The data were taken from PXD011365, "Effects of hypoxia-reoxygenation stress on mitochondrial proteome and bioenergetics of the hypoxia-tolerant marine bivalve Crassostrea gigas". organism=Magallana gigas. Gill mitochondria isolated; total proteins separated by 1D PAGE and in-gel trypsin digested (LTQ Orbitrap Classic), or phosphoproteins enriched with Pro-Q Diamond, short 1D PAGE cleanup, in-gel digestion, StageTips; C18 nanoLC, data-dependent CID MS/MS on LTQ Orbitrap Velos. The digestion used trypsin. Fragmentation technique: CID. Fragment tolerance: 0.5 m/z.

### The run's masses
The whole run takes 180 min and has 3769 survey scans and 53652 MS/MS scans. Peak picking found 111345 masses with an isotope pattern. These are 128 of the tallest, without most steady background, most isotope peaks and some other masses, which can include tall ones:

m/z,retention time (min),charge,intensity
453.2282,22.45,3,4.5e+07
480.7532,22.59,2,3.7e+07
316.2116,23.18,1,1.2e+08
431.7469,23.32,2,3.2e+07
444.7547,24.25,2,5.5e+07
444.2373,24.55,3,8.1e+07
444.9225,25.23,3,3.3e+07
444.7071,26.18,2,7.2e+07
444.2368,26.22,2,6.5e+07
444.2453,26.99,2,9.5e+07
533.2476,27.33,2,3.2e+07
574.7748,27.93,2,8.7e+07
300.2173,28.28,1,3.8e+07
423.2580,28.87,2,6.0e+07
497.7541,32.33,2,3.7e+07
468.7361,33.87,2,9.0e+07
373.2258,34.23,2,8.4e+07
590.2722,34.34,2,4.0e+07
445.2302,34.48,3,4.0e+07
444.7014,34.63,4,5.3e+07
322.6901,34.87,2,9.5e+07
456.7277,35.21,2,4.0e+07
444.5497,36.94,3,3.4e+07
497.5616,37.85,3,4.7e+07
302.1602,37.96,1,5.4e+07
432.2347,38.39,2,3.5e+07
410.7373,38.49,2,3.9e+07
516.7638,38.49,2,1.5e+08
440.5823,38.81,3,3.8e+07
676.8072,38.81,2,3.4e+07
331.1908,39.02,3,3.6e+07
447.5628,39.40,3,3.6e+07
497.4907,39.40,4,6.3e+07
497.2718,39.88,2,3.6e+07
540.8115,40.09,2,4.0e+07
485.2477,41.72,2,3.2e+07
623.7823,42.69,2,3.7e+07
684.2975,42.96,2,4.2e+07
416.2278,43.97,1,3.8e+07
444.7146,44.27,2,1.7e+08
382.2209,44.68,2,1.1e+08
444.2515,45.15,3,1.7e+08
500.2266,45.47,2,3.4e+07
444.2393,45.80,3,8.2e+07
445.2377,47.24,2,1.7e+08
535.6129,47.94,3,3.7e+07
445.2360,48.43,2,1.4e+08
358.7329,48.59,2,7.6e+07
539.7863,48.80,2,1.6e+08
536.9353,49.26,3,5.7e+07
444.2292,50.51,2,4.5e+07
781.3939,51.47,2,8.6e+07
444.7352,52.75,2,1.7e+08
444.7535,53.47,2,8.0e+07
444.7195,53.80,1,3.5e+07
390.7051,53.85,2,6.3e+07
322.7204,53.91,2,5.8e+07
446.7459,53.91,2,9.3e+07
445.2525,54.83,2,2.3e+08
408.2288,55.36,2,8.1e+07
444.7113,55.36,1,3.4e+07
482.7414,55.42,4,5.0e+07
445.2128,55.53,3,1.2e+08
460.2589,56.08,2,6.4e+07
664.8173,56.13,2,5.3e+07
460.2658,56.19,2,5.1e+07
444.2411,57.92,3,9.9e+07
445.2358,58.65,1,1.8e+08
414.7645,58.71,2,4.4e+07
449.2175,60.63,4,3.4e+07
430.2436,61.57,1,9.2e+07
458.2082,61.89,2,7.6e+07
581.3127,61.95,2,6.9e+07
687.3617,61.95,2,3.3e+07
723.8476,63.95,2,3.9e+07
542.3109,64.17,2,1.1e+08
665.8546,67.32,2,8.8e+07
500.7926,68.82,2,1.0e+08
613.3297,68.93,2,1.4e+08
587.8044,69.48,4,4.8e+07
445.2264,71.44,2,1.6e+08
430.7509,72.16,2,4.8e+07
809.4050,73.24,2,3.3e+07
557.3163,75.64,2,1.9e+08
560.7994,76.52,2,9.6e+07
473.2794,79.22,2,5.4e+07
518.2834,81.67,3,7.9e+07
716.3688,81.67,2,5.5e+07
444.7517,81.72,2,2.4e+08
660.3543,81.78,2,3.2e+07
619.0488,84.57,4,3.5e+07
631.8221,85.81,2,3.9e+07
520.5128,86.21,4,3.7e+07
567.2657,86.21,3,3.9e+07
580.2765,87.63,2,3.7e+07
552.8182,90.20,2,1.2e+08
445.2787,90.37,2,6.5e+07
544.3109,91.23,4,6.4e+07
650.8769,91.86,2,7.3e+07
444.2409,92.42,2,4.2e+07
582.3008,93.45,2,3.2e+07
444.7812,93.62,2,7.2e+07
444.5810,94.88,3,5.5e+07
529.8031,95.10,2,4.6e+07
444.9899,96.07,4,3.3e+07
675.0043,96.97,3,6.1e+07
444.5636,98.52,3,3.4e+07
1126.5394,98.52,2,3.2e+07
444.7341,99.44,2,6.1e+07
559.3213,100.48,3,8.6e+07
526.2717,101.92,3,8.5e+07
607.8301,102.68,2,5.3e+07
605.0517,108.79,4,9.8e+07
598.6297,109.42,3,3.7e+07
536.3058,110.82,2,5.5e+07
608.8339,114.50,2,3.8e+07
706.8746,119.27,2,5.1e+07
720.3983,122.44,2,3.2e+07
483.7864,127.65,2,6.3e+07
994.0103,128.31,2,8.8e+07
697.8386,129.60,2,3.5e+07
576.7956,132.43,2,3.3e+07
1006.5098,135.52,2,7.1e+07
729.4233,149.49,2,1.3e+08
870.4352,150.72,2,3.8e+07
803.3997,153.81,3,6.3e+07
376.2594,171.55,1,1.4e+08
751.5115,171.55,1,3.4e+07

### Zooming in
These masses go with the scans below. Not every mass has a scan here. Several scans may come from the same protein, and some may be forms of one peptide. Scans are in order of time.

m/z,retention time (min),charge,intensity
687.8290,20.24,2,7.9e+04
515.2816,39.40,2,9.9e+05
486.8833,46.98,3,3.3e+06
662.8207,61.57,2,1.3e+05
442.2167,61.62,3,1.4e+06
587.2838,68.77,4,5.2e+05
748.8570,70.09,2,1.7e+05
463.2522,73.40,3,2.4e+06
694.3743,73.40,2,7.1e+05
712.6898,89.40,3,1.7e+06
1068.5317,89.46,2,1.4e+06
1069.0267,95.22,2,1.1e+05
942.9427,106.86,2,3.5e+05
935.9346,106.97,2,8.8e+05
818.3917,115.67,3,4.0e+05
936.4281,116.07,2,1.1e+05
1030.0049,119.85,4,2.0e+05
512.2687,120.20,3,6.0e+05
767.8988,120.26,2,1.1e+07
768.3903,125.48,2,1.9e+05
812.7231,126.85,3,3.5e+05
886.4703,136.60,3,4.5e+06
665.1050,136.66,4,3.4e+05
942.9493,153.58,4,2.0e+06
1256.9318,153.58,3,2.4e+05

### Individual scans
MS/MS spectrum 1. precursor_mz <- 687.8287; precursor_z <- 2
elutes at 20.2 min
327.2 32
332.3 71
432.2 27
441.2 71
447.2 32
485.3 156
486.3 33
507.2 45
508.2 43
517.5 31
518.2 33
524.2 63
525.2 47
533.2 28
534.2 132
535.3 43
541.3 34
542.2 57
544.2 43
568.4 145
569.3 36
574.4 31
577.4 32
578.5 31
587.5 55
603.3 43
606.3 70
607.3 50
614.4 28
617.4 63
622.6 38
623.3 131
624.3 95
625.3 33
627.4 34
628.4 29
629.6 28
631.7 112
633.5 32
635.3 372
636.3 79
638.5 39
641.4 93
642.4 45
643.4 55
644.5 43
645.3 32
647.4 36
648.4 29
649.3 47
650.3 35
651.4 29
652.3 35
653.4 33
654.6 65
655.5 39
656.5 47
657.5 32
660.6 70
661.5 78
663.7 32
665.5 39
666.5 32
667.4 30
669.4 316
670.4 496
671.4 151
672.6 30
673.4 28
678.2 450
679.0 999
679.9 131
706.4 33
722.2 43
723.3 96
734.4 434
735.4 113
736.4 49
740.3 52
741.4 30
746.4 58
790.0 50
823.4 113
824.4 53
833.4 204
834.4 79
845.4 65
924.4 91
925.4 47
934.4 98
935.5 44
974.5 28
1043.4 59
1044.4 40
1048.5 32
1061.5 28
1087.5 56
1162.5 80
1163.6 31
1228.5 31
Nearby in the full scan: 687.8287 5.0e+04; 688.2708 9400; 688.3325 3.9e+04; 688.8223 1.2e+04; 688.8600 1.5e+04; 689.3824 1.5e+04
Fragment annotation: y3 332.3, b4 441.2, y4 447.2, b5-H2O 524.2, y5 534.2, y5+i 535.3, b5 542.2, y6-H2O 617.4, b6-H2O 623.3, y6 635.3, y6+i 636.3, b6 641.4, b6+i 642.4, prec-H2O(2+) 679.0, b7-NH3 723.3, y7 734.4, y7+i 735.4, b7 740.3, b7+i 741.4, b8-H2O 823.4, y8 833.4, y8+i 834.4, y9 934.4, y9+i 935.5, b10 1043.4, b10+i 1044.4, y10 1048.5, y11 1162.5, y11+i 1163.6, b12 1228.5
Peptide call: PDNNTVVTSDGQK
Posterior probability: 99%
Other contenders: none

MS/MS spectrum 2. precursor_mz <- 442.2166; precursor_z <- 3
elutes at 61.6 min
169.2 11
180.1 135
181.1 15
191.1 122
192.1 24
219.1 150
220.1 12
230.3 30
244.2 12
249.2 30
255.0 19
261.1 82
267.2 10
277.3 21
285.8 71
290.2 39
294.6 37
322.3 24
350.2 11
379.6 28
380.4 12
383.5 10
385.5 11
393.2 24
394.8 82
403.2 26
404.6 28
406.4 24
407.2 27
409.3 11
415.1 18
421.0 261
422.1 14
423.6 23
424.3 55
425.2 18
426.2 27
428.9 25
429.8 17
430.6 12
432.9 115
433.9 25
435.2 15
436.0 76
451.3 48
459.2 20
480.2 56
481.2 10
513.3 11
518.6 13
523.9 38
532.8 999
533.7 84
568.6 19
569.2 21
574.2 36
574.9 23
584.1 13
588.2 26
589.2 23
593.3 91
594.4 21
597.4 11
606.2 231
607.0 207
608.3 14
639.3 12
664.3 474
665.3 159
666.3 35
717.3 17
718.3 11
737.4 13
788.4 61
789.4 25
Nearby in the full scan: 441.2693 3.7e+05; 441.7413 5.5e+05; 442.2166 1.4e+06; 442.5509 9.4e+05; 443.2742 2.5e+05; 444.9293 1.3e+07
Fragment annotation: b2 261.1, y2 322.3, y6(2+) 394.8, b3 424.3, b3+i 425.2, y7(2+) 451.3, y3 459.2, y8(2+) 532.8, y4 588.2, y9(2+) 606.2, y6 788.4, y6+i 789.4
Peptide call: IM[+15.9949]YLAEEHFR
Posterior probability: 99%
Other contenders: none

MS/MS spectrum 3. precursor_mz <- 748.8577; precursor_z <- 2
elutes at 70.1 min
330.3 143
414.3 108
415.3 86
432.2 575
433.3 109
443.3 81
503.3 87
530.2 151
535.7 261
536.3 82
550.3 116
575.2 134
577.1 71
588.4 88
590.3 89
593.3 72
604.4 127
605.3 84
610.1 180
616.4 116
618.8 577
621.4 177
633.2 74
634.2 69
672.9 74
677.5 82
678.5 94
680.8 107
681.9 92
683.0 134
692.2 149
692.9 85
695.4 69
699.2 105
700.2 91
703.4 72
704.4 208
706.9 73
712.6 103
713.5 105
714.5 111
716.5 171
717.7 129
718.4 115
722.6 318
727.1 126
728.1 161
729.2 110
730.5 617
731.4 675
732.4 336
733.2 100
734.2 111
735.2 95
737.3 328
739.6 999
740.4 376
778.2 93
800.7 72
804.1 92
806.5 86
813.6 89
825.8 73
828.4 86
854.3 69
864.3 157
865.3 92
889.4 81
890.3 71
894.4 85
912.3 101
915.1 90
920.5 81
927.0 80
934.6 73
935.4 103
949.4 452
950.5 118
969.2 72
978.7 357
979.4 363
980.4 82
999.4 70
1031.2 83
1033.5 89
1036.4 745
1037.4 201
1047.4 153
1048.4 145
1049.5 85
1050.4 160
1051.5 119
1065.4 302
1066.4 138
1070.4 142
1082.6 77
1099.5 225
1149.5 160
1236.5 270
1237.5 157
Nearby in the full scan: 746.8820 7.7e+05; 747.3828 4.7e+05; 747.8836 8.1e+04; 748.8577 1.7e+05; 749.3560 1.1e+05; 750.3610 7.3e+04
Fragment annotation: y4 432.2, y4+i 433.3, b4-H2O 443.3, y5 503.3, y11(2+) 575.2, y6 590.3, y12(2+) 618.8, b6 633.2, y7 704.4, prec-H2O(2+) 739.6, y8 864.3, y8+i 865.3, b8-H2O 889.4, y9 979.4, y9+i 980.4, y10 1036.4, y10+i 1037.4, b10 1065.4, b10+i 1066.4, y11 1149.5, y12 1236.5, y12+i 1237.5
Peptide call: IFSIGDC[+57.0215]NSAPTSK
Posterior probability: 99%
Other contenders: none

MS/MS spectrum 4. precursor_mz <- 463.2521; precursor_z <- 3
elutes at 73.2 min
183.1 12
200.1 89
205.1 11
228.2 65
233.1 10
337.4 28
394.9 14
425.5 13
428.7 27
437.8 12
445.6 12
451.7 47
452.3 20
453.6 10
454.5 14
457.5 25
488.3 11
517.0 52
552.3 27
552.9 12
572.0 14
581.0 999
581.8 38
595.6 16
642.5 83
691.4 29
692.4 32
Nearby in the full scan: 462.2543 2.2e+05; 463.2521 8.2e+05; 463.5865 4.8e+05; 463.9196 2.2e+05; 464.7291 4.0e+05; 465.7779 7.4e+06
Fragment annotation: a2 200.1, b2 228.2, y6(2+) 337.4, b5-NH3 452.3, prec-H2O(3+) 457.5, y9(2+) 517.0, y10(2+) 552.3, y11(2+) 581.0
Peptide call: NLGALMN[+0.9840]GKPMLK
Posterior probability: 95%
Other contenders: none

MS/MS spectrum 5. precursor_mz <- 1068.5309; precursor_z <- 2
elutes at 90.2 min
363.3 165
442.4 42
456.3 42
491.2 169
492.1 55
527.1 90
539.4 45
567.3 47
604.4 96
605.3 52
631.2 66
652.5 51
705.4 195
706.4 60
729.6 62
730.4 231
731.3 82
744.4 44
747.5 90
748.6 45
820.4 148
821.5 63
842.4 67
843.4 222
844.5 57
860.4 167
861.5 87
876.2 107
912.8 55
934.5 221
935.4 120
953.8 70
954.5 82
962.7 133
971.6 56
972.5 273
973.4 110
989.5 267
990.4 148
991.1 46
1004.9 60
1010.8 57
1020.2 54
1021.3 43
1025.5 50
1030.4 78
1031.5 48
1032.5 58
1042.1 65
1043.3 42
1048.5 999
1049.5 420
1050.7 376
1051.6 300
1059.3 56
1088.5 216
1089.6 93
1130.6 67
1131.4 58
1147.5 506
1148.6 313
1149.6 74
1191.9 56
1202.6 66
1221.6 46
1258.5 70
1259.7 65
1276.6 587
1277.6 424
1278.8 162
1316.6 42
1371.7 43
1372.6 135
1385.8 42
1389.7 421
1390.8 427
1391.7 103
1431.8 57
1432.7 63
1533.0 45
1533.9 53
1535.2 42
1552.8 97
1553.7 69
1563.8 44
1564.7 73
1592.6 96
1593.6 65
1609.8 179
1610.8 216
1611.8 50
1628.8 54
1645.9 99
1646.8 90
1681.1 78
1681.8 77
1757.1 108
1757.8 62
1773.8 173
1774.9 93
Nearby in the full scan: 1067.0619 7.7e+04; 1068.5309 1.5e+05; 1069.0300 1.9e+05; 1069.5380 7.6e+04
Fragment annotation: y3 363.3, b4 456.3, y4 491.2, y4+i 492.1, b6-NH3 567.3, y5 604.4, y6 705.4, y6+i 706.4, b7-NH3 730.4, b7-NH3+i 731.3, b7 747.5, b7+i 748.6, y7 820.4, y7+i 821.5, b8-H2O 842.4, b8-NH3 843.4, b8-NH3+i 844.5, b8 860.4, b8+i 861.5, y8 934.5, y8+i 935.4, y17(2+) 962.7, b9-H2O 971.6, b9-NH3 972.5, b9-NH3+i 973.4, b9 989.5, b9+i 990.4, y9-H2O 1030.4, y9 1048.5, y9+i 1049.5, b10 1088.5, b10+i 1089.6, y10-NH3 1130.6, y10-NH3+i 1131.4, y10 1147.5, y10+i 1148.6, b11 1202.6, y11-H2O 1258.5, y11-H2O+i 1259.7, y11 1276.6, y11+i 1277.6, b12 1316.6, y12-H2O 1371.7, y12-NH3 1372.6, y12 1389.7, y12+i 1390.8, b13 1431.8, b13+i 1432.7, y13 1552.8, y13+i 1553.7, y14 1609.8, y14+i 1610.8, b15-NH3 1628.8, b15 1645.9, b15+i 1646.8, b16 1773.8, b16+i 1774.9
Peptide call: LVNEAGYLEVNNDTLQSTR
Posterior probability: 99%
Other contenders: none

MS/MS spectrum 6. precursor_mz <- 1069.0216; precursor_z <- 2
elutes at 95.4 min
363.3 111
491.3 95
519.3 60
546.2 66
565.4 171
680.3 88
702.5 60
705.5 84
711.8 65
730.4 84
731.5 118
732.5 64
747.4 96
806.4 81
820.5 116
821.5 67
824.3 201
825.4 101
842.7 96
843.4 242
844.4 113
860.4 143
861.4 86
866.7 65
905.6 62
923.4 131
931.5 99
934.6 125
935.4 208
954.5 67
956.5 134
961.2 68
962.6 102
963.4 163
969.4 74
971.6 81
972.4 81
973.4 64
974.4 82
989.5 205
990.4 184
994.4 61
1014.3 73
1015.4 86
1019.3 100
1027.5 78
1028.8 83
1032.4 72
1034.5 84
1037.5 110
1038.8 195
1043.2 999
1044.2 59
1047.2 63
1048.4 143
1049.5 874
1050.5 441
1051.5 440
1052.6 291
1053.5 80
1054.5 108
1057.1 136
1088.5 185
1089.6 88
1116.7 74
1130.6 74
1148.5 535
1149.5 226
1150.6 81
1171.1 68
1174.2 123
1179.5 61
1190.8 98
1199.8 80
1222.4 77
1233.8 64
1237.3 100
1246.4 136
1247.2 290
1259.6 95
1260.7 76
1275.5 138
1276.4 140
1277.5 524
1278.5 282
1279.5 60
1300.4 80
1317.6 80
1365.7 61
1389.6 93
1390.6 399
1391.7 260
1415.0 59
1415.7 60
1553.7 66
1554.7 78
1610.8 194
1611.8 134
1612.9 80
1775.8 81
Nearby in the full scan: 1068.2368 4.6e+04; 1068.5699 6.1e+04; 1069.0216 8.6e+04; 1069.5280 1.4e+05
Compared with scan 5, this peptide measures about 0.98 Da heavier. The peaks in common include scan 5's b7, b8, b9, b10, y3, y4, y6 and y7.
Fragment annotation: y3 363.3, y4 491.3, y6 705.5, b7 747.4, y7 820.5, y7+i 821.5, b8-NH3 843.4, b8-NH3+i 844.4, b8 860.4, b8+i 861.4, y8 935.4, b9-NH3 972.4, b9-NH3+i 973.4, b9 989.5, y9-NH3 1032.4, y9 1049.5, y9+i 1050.5, b10 1088.5, b10+i 1089.6, y10-H2O 1130.6, y10 1148.5, y10+i 1149.5, y11-H2O 1259.6, y11-H2O+i 1260.7, y11 1277.5, y11+i 1278.5, b12 1317.6, y12 1390.6, y12+i 1391.7, b13-NH3 1415.7, y13 1553.7, y13+i 1554.7, y14 1610.8, y14+i 1611.8
Peptide call: LVNEAGYLEVNN[+0.9840]DTLQSTR
Posterior probability: 65%
Other contenders: LVNEAGYLEVN[+0.9840]NDTLQSTR [35%]

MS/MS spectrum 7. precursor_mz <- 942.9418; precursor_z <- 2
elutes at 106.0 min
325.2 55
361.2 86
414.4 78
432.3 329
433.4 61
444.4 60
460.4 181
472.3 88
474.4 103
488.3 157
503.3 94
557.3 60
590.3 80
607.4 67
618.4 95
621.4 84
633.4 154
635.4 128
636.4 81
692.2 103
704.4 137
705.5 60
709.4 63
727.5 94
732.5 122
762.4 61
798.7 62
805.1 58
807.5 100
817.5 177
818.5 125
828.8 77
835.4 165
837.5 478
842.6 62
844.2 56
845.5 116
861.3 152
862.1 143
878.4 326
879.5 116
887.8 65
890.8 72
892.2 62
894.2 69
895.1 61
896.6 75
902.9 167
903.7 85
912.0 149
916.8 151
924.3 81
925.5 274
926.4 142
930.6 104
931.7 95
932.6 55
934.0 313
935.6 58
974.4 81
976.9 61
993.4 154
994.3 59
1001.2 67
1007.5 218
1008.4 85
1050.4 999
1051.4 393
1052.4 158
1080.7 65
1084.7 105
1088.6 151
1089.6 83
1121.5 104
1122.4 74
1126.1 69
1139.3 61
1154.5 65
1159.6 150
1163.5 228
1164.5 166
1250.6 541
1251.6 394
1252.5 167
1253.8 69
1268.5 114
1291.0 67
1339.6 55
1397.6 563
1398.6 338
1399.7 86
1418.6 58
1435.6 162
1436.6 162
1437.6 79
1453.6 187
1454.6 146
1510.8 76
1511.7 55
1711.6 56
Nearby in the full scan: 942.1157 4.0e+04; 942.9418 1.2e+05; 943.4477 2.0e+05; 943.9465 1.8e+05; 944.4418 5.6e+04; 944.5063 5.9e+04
Relative to scan 3, this peptide measures about 388.17 Da heavier. Recurring here: scan 3's y4, y5, y6 and y7. Shifted by that mass: that scan's b10 to 1453.6 (b13 here).
Fragment annotation: y4-H2O 414.4, y4 432.3, y4+i 433.4, b4 488.3, y5 503.3, y6 590.3, a5 607.4, b5-NH3 618.4, b5 635.4, y7 704.4, a7 807.5, b7-H2O 817.5, b7 835.4, y16(2+) or y8-NH3 861.3, y8 878.4, y8+i 879.5, prec-H2O(2+) 934.0, y9 993.4, y9+i 994.3, b9 1007.5, b9+i 1008.4, y10 1050.4, y10+i 1051.4, y11 1163.5, y12 1250.6, y12+i 1251.6, y13 1397.6, y13+i 1398.6, b13-H2O 1435.6, b13 1453.6, b13+i 1454.6, y14 1510.8, y14+i 1511.7
Peptide call: YPNIFSIGDC[+71.0371]NSAPTSK
Posterior probability: 75%
Other contenders: none

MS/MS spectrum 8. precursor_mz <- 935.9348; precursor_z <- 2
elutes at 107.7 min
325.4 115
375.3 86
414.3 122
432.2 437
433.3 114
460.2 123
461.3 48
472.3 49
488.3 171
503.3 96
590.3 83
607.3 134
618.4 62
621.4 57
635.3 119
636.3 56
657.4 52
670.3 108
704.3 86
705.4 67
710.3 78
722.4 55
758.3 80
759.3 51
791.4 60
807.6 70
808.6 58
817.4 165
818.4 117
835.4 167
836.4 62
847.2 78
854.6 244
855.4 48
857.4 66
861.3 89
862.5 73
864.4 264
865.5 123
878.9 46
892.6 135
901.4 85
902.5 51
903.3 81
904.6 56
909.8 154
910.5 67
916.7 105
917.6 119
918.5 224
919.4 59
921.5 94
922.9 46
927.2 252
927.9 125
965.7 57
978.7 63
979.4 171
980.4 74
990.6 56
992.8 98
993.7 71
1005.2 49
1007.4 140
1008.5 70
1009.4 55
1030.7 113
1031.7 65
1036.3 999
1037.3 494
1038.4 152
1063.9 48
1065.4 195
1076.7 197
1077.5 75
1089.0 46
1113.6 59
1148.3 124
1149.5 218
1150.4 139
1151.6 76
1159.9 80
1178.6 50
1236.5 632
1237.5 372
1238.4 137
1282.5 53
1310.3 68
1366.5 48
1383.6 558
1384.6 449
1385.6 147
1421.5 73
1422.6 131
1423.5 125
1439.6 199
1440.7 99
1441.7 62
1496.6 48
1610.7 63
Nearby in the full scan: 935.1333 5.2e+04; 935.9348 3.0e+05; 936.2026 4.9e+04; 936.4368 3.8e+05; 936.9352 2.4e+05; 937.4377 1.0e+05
Compared with scan 3, the neutral mass is about 374.15 Da heavier. Recurring here: scan 3's y4, y5, y6, y8, y9, y10, y11 and y12. Shifted by that mass: that scan's b6 to 1007.4 (b9 here), b10 to 1439.6 (b13 here).
Fragment annotation: y4 432.2, y4+i 433.3, a4 460.2, b4 488.3, y5 503.3, y6 590.3, a5 607.3, b5-NH3 618.4, b5 635.3, b5+i 636.3, y7 or b6-H2O 704.3, b6 722.4, b7-H2O 817.4, b7 835.4, b7+i 836.4, y16(2+) 854.6, y8 864.4, y8+i 865.5, b8 892.6, prec-H2O(2+) 927.2, y9 979.4, y9+i 980.4, b9 1007.4, b9+i 1008.5, y10 1036.3, y10+i 1037.3, y11 1149.5, y12 1236.5, y12+i 1237.5, y13-NH3 1366.5, y13 1383.6, y13+i 1384.6, b13-NH3 1422.6, b13-NH3+i 1423.5, b13 1439.6, b13+i 1440.7, y14 1496.6, y15 1610.7
Peptide call: YPNIFSIGDC[+57.0215]NSAPTSK
Posterior probability: 99%
Other contenders: none

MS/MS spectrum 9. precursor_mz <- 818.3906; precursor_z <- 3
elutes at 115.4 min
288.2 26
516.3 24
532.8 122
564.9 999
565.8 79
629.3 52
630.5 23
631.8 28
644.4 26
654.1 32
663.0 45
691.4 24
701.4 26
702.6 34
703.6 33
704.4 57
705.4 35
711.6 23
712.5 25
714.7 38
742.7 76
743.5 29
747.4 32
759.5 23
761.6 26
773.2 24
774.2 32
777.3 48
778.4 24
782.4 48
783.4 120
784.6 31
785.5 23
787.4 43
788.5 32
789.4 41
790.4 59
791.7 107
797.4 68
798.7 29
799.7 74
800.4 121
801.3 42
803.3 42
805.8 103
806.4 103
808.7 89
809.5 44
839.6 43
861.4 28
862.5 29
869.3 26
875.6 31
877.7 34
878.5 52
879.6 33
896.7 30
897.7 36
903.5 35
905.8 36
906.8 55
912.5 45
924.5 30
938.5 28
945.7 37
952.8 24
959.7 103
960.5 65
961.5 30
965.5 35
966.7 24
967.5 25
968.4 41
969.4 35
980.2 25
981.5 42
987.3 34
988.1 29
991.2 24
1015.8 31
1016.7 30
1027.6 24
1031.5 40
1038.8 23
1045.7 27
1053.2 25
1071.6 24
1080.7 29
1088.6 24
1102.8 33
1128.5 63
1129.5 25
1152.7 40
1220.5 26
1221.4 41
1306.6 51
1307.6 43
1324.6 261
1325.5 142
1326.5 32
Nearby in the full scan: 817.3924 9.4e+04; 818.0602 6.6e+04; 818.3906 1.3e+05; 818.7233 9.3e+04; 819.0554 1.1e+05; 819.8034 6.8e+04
Fragment annotation: y2 288.2, y10(2+) 564.9, y5 629.3, y5+i 630.5, y7 787.4, y9 1031.5, y10 1128.5, y10+i 1129.5, b11 1324.6, b11+i 1325.5
Peptide call: ETFTYSMLHLTPPM[+15.9949]SAPDELR picked at isotope +1
Posterior probability: 99%
Other contenders: none

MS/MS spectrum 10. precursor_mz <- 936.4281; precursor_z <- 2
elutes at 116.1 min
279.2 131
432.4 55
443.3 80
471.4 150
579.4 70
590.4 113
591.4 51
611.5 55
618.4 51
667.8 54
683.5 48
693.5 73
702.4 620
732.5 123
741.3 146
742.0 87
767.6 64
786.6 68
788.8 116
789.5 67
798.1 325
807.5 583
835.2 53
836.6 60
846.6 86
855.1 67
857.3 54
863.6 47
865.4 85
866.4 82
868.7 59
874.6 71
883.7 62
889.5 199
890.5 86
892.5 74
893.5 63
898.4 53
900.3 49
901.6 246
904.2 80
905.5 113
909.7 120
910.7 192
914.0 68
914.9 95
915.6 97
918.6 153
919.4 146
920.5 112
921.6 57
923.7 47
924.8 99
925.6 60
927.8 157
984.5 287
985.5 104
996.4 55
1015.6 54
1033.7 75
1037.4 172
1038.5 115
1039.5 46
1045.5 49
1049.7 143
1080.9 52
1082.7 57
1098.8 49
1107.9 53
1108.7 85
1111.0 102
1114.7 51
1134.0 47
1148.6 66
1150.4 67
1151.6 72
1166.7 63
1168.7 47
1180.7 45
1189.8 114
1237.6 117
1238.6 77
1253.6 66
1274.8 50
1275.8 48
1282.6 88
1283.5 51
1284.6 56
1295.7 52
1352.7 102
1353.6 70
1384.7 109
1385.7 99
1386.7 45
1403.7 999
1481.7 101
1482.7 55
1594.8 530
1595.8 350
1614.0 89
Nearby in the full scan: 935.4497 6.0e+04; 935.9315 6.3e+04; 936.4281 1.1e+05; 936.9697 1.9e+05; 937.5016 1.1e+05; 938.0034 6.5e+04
Compared with scan 8, the neutral mass is about 0.99 Da heavier. Shared peaks include that scan's b8, y4, y6 and y16(2+).
Fragment annotation: y4 432.4, b4-NH3 471.4, y6 590.4, y6+i 591.4, b5-NH3 618.4, a7 807.5, y16(2+) 855.1, y8 865.4, b8 892.5, y10 1037.4, y10+i 1038.5, y12 1237.6, y12+i 1238.6, b11 1282.6, b11+i 1283.5, b12-NH3 1352.7, b12-NH3+i 1353.6, y13 1384.7, y13+i 1385.7
Peptide call: YPNIFSIGDC[+57.0215]N[+0.9840]SAPTSK
Posterior probability: 95%
Other contenders: none

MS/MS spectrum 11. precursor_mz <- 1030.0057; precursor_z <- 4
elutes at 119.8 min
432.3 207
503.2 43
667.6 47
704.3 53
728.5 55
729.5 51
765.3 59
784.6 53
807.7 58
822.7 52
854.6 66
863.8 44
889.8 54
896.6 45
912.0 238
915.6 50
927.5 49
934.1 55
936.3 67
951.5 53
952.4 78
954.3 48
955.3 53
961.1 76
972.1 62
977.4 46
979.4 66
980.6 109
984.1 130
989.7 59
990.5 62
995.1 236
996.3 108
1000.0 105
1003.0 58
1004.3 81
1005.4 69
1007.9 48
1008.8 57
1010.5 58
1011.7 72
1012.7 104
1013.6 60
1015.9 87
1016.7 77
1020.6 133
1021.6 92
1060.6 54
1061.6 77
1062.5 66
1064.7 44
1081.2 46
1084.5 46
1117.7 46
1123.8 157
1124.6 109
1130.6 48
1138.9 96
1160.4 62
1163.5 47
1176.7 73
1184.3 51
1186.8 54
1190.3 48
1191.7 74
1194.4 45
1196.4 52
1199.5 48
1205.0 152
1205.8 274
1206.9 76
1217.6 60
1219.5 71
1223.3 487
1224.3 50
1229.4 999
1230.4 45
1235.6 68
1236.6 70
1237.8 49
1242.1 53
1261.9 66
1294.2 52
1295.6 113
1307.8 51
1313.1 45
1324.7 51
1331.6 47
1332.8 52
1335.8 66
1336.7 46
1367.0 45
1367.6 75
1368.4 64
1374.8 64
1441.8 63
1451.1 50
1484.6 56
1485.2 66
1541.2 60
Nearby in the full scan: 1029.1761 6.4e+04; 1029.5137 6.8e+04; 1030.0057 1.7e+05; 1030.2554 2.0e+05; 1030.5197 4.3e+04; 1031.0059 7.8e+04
Fragment annotation: y4 432.3, y5 503.2, y7 704.3, b24(3+) 912.0, y9 979.4, b18(2+) 995.1, b20(2+) 1123.8, b21(2+) 1205.0, b33-H2O(3+) or b33-NH3(3+) 1223.3, y12 1236.6, y12+i 1237.8
Peptide call: KLVNEAGYLEVNNDTLQSTRYPNIFSIGDC[+57.0215]NSAPTSK picked at isotope +1
Posterior probability: 60%
Other contenders: KLVNEAGYLEVNNDTLQSTR[+0.9840]YPNIFSIGDC[+57.0215]NSAPTSK [20%]; KLVNEAGYLEVNNDTLQSTRYPN[+0.9840]IFSIGDC[+57.0215]NSAPTSK [5%]

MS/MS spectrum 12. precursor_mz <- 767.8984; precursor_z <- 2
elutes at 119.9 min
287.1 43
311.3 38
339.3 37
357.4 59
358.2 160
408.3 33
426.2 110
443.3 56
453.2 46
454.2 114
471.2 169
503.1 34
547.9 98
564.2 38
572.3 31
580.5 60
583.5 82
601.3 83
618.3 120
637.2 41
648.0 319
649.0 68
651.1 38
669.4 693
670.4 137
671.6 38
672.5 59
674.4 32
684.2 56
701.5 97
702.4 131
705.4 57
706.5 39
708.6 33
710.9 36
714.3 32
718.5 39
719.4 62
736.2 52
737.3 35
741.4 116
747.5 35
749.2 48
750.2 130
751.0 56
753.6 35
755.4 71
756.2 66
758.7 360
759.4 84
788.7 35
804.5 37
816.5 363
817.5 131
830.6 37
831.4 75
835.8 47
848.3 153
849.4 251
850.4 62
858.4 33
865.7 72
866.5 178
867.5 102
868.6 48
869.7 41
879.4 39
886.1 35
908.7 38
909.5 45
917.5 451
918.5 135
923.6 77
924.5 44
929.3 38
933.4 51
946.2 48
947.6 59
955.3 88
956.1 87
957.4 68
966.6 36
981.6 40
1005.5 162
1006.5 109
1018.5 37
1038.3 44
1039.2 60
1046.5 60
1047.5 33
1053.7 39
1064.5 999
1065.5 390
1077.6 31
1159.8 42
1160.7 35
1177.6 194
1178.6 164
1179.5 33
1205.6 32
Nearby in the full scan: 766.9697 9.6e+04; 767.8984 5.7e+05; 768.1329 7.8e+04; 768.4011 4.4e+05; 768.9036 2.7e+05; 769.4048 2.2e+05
Fragment annotation: b3 287.1, y3 357.4, b4 358.2, a5 443.3, b5-H2O 453.2, b5-NH3 454.2, b5 471.2, y5 572.3, b6-NH3 601.3, b6 618.3, y6 669.4, y6+i 670.4, b7-NH3 702.4, b7 719.4, prec-H2O(2+) 758.7, y7 816.5, y7+i 817.5, b8-H2O 848.3, b8-NH3 849.4, b8-NH3+i 850.4, b8 866.5, b8+i 867.5, y8 917.5, y8+i 918.5, y9-H2O 1046.5, y9 1064.5, y9+i 1065.5, b10 1077.6, y10 1177.6, b11 1178.6, b11+i 1179.5
Peptide call: DGNAIFTFPNTPIK
Posterior probability: 99%
Other contenders: none

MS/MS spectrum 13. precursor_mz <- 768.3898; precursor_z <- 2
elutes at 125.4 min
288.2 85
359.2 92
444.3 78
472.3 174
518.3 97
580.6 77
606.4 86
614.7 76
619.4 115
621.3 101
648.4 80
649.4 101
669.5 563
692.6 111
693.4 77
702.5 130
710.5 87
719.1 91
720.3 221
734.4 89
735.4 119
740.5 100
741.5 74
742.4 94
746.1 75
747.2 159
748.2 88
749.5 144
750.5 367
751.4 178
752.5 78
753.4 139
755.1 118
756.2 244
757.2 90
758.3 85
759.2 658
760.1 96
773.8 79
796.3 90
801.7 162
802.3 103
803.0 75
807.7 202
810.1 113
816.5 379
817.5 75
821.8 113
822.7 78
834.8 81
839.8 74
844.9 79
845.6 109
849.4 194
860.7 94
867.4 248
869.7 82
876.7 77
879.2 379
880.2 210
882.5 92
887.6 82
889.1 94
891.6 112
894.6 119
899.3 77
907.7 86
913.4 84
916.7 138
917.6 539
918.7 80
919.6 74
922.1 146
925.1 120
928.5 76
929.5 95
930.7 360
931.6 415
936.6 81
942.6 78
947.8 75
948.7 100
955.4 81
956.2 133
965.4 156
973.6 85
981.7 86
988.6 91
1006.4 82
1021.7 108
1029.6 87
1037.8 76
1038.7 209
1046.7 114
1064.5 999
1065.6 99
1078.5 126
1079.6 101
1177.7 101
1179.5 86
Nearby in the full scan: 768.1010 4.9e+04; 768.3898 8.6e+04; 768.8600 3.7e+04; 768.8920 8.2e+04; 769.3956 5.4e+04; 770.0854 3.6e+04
Compared with scan 12, this peptide measures about 0.98 Da heavier. Recurring here: scan 12's y6, y7, y8, y9 and y10.
Fragment annotation: b3 288.2, b4 359.2, a5 444.3, b5 472.3, b6 619.4, y6 669.5, b7 720.3, prec-H2O(2+) 759.2, y7 816.5, y7+i 817.5, b8-H2O 849.4, b8 867.4, y8 917.6, y8+i 918.7, y9-H2O 1046.7, y9 1064.5, y9+i 1065.6, b10 1078.5, b10+i 1079.6, y10 1177.7
Peptide call: DGN[+0.9840]AIFTFPNTPIK
Posterior probability: 95%
Other contenders: none

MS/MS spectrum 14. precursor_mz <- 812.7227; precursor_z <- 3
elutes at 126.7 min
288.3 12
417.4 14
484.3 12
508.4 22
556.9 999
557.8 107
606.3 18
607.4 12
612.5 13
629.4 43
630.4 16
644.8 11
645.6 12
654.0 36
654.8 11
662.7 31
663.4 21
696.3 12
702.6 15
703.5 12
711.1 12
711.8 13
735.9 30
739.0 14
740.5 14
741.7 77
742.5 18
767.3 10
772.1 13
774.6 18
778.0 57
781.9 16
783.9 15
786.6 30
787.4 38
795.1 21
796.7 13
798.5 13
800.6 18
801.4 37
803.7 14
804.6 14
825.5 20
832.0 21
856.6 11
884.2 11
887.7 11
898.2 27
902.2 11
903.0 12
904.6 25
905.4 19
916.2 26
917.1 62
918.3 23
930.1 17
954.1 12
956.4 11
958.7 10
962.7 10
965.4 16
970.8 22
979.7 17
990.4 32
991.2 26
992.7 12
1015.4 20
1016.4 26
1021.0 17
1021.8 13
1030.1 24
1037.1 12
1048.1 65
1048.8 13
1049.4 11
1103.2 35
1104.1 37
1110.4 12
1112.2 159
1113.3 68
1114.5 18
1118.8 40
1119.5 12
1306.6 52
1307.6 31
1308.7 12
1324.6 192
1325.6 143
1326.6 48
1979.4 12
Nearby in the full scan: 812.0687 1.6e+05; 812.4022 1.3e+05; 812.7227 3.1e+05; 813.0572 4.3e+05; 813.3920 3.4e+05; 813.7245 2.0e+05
Fragment annotation: y9(2+) 508.4, y10(2+) 556.9, y5 629.4, y5+i 630.4, b11(2+) 662.7, y7 787.4, b14(2+) 825.5, y16(2+) 898.2, b16(2+) 904.6, y9 1015.4, y18(2+) 1030.1, b11-H2O 1306.6, b11-H2O+i 1307.6, b11 1324.6, b11+i 1325.6
Peptide call: ETFTYSMLHLTPPMSAPDELR
Posterior probability: 99%
Other contenders: none

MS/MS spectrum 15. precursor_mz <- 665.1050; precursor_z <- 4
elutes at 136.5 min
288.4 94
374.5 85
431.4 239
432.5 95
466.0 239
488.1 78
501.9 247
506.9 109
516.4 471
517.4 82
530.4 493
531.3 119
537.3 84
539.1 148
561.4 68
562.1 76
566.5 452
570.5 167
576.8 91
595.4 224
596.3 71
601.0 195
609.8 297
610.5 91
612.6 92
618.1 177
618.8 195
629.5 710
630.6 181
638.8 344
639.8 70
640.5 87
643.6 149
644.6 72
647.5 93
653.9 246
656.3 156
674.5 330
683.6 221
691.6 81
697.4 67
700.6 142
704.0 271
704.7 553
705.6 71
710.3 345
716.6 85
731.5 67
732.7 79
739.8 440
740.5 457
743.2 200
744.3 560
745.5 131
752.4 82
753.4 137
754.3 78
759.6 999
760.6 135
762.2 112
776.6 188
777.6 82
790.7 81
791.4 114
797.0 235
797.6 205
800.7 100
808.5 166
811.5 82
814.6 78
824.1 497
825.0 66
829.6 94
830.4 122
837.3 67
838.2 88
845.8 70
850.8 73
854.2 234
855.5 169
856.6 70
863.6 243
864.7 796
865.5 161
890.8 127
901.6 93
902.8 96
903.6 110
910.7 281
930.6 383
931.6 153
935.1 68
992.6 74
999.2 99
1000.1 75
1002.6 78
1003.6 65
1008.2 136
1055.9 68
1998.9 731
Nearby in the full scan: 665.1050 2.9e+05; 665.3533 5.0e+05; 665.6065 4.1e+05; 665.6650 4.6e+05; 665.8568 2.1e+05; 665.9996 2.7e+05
Fragment annotation: y4 374.5, y5 431.4, y5+i 432.5, y9(2+) 466.0, y6 530.4, y6+i 531.3, y7 643.6, y7+i 644.6, y13(2+) 716.6, y8 744.3, b13(2+) 759.6, y21(3+) 797.0, b15-H2O(2+) 855.5, b15(2+) 864.7, y9 930.6, y9+i 931.6, b17-H2O(2+) 999.2, b17(2+) 1008.2, b18-H2O(2+) 1055.9
Peptide call: VAVIEPSETHYYQPLWTLVGGGIK
Posterior probability: 99%
Other contenders: none

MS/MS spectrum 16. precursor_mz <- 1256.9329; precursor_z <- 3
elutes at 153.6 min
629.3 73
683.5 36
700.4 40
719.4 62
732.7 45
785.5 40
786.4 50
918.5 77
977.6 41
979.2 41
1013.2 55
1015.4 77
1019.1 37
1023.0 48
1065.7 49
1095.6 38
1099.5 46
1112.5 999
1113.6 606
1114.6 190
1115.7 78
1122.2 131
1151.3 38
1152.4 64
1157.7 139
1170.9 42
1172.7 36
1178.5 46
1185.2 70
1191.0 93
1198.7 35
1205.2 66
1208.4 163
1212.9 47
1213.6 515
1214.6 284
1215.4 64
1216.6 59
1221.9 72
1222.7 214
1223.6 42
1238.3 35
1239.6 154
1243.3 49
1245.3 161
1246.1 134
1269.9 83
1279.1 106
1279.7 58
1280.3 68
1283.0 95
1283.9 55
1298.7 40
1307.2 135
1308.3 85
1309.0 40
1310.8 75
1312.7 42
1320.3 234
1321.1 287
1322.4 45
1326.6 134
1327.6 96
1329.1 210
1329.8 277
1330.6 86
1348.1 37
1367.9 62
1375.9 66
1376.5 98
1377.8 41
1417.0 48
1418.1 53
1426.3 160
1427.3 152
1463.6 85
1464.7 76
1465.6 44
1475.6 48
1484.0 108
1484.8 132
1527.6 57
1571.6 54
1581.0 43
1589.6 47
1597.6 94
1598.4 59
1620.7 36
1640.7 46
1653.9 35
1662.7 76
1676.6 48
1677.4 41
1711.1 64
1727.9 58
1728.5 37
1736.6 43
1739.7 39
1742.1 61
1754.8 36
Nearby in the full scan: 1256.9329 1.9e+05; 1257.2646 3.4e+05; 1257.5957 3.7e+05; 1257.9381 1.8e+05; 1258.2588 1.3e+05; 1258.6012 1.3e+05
Against scan 14, this peptide measures about 1332.63 Da heavier. Shared peaks include scan 14's y5 and y9. Shifted by that mass, divided by the ion's charge: scan 14's b11(2+) to 1329.1 (b23(2+) here).
Fragment annotation: y5 629.3, y6 700.4, y9 1015.4, y10 1112.5, y10+i 1113.6, y11 1213.6, y11+i 1214.6, b22(2+) 1279.1, y22(2+) 1283.0, b23-H2O(2+) 1320.3, y12 1326.6, y12+i 1327.6, b23(2+) 1329.1, y25(2+) or b25(2+) 1426.3, y13 1463.6, y13+i 1464.7, y26(2+) 1484.0, y28(2+) 1597.6
Peptide call: EAVFENLDTGEKETFTYSMLHLTPPMSAPDELR
Posterior probability: 99%
Other contenders: none

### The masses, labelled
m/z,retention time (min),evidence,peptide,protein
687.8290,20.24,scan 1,PDNNTVVTSDGQK,"Sulfide:quinone oxidoreductase, mitochondrial (A0A8W8NM90)"
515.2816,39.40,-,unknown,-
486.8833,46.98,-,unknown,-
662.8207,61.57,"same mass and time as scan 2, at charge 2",IM[+15.9949]YLAEEHFR,"Sulfide:quinone oxidoreductase, mitochondrial (A0A8W8NM90)"
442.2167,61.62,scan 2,IM[+15.9949]YLAEEHFR,"Sulfide:quinone oxidoreductase, mitochondrial (A0A8W8NM90)"
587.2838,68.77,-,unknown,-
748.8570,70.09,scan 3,IFSIGDC[+57.0215]NSAPTSK,"Sulfide:quinone oxidoreductase, mitochondrial (A0A8W8NM90)"
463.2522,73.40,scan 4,NLGALMN[+0.9840]GKPMLK,"Sulfide:quinone oxidoreductase, mitochondrial (A0A8W8NM90)"
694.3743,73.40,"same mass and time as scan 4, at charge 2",NLGALMN[+0.9840]GKPMLK,"Sulfide:quinone oxidoreductase, mitochondrial (A0A8W8NM90)"
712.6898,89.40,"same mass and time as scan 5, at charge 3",LVNEAGYLEVNNDTLQSTR,"Sulfide:quinone oxidoreductase, mitochondrial (A0A8W8NM90)"
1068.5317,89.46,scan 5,LVNEAGYLEVNNDTLQSTR,"Sulfide:quinone oxidoreductase, mitochondrial (A0A8W8NM90)"
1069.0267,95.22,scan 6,LVNEAGYLEVNN[+0.9840]DTLQSTR (site uncertain),"Sulfide:quinone oxidoreductase, mitochondrial (A0A8W8NM90)"
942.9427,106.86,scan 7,YPNIFSIGDC[+71.0371]NSAPTSK (uncertain),"Sulfide:quinone oxidoreductase, mitochondrial (A0A8W8NM90), if the peptide is right"
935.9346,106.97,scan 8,YPNIFSIGDC[+57.0215]NSAPTSK,"Sulfide:quinone oxidoreductase, mitochondrial (A0A8W8NM90)"
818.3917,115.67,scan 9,ETFTYSMLHLTPPM[+15.9949]SAPDELR picked at isotope +1,"Sulfide:quinone oxidoreductase, mitochondrial (A0A8W8NM90)"
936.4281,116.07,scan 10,YPNIFSIGDC[+57.0215]N[+0.9840]SAPTSK,"Sulfide:quinone oxidoreductase, mitochondrial (A0A8W8NM90)"
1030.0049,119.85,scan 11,KLVNEAGYLEVNNDTLQSTRYPNIFSIGDC[+57.0215]NSAPTSK picked at isotope +1 (uncertain),"Sulfide:quinone oxidoreductase, mitochondrial (A0A8W8NM90), if the peptide is right"
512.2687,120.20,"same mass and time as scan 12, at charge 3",DGNAIFTFPNTPIK,"Sulfide:quinone oxidoreductase, mitochondrial (A0A8W8NM90)"
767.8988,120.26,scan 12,DGNAIFTFPNTPIK,"Sulfide:quinone oxidoreductase, mitochondrial (A0A8W8NM90)"
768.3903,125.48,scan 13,DGN[+0.9840]AIFTFPNTPIK,"Sulfide:quinone oxidoreductase, mitochondrial (A0A8W8NM90)"
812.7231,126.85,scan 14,ETFTYSMLHLTPPMSAPDELR,"Sulfide:quinone oxidoreductase, mitochondrial (A0A8W8NM90)"
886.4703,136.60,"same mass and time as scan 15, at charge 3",VAVIEPSETHYYQPLWTLVGGGIK,"Sulfide:quinone oxidoreductase, mitochondrial (A0A8W8NM90)"
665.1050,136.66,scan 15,VAVIEPSETHYYQPLWTLVGGGIK,"Sulfide:quinone oxidoreductase, mitochondrial (A0A8W8NM90)"
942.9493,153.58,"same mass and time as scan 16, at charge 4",EAVFENLDTGEKETFTYSMLHLTPPMSAPDELR,"Sulfide:quinone oxidoreductase, mitochondrial (A0A8W8NM90)"
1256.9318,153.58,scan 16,EAVFENLDTGEKETFTYSMLHLTPPMSAPDELR,"Sulfide:quinone oxidoreductase, mitochondrial (A0A8W8NM90)"

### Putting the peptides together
- Scans 1, 2, 3, 4, 5, 6, 8, 9, 10, 12, 13, 14, 15 and 16: 10 peptides of Sulfide:quinone oxidoreductase, mitochondrial (A0A8W8NM90, Magallana gigas). These scans cover residues 63-86, 115-127, 180-193, 201-210, 265-297, 302-337 and 352-364 of its 450 residues. Scans 7 and 11 may belong here too.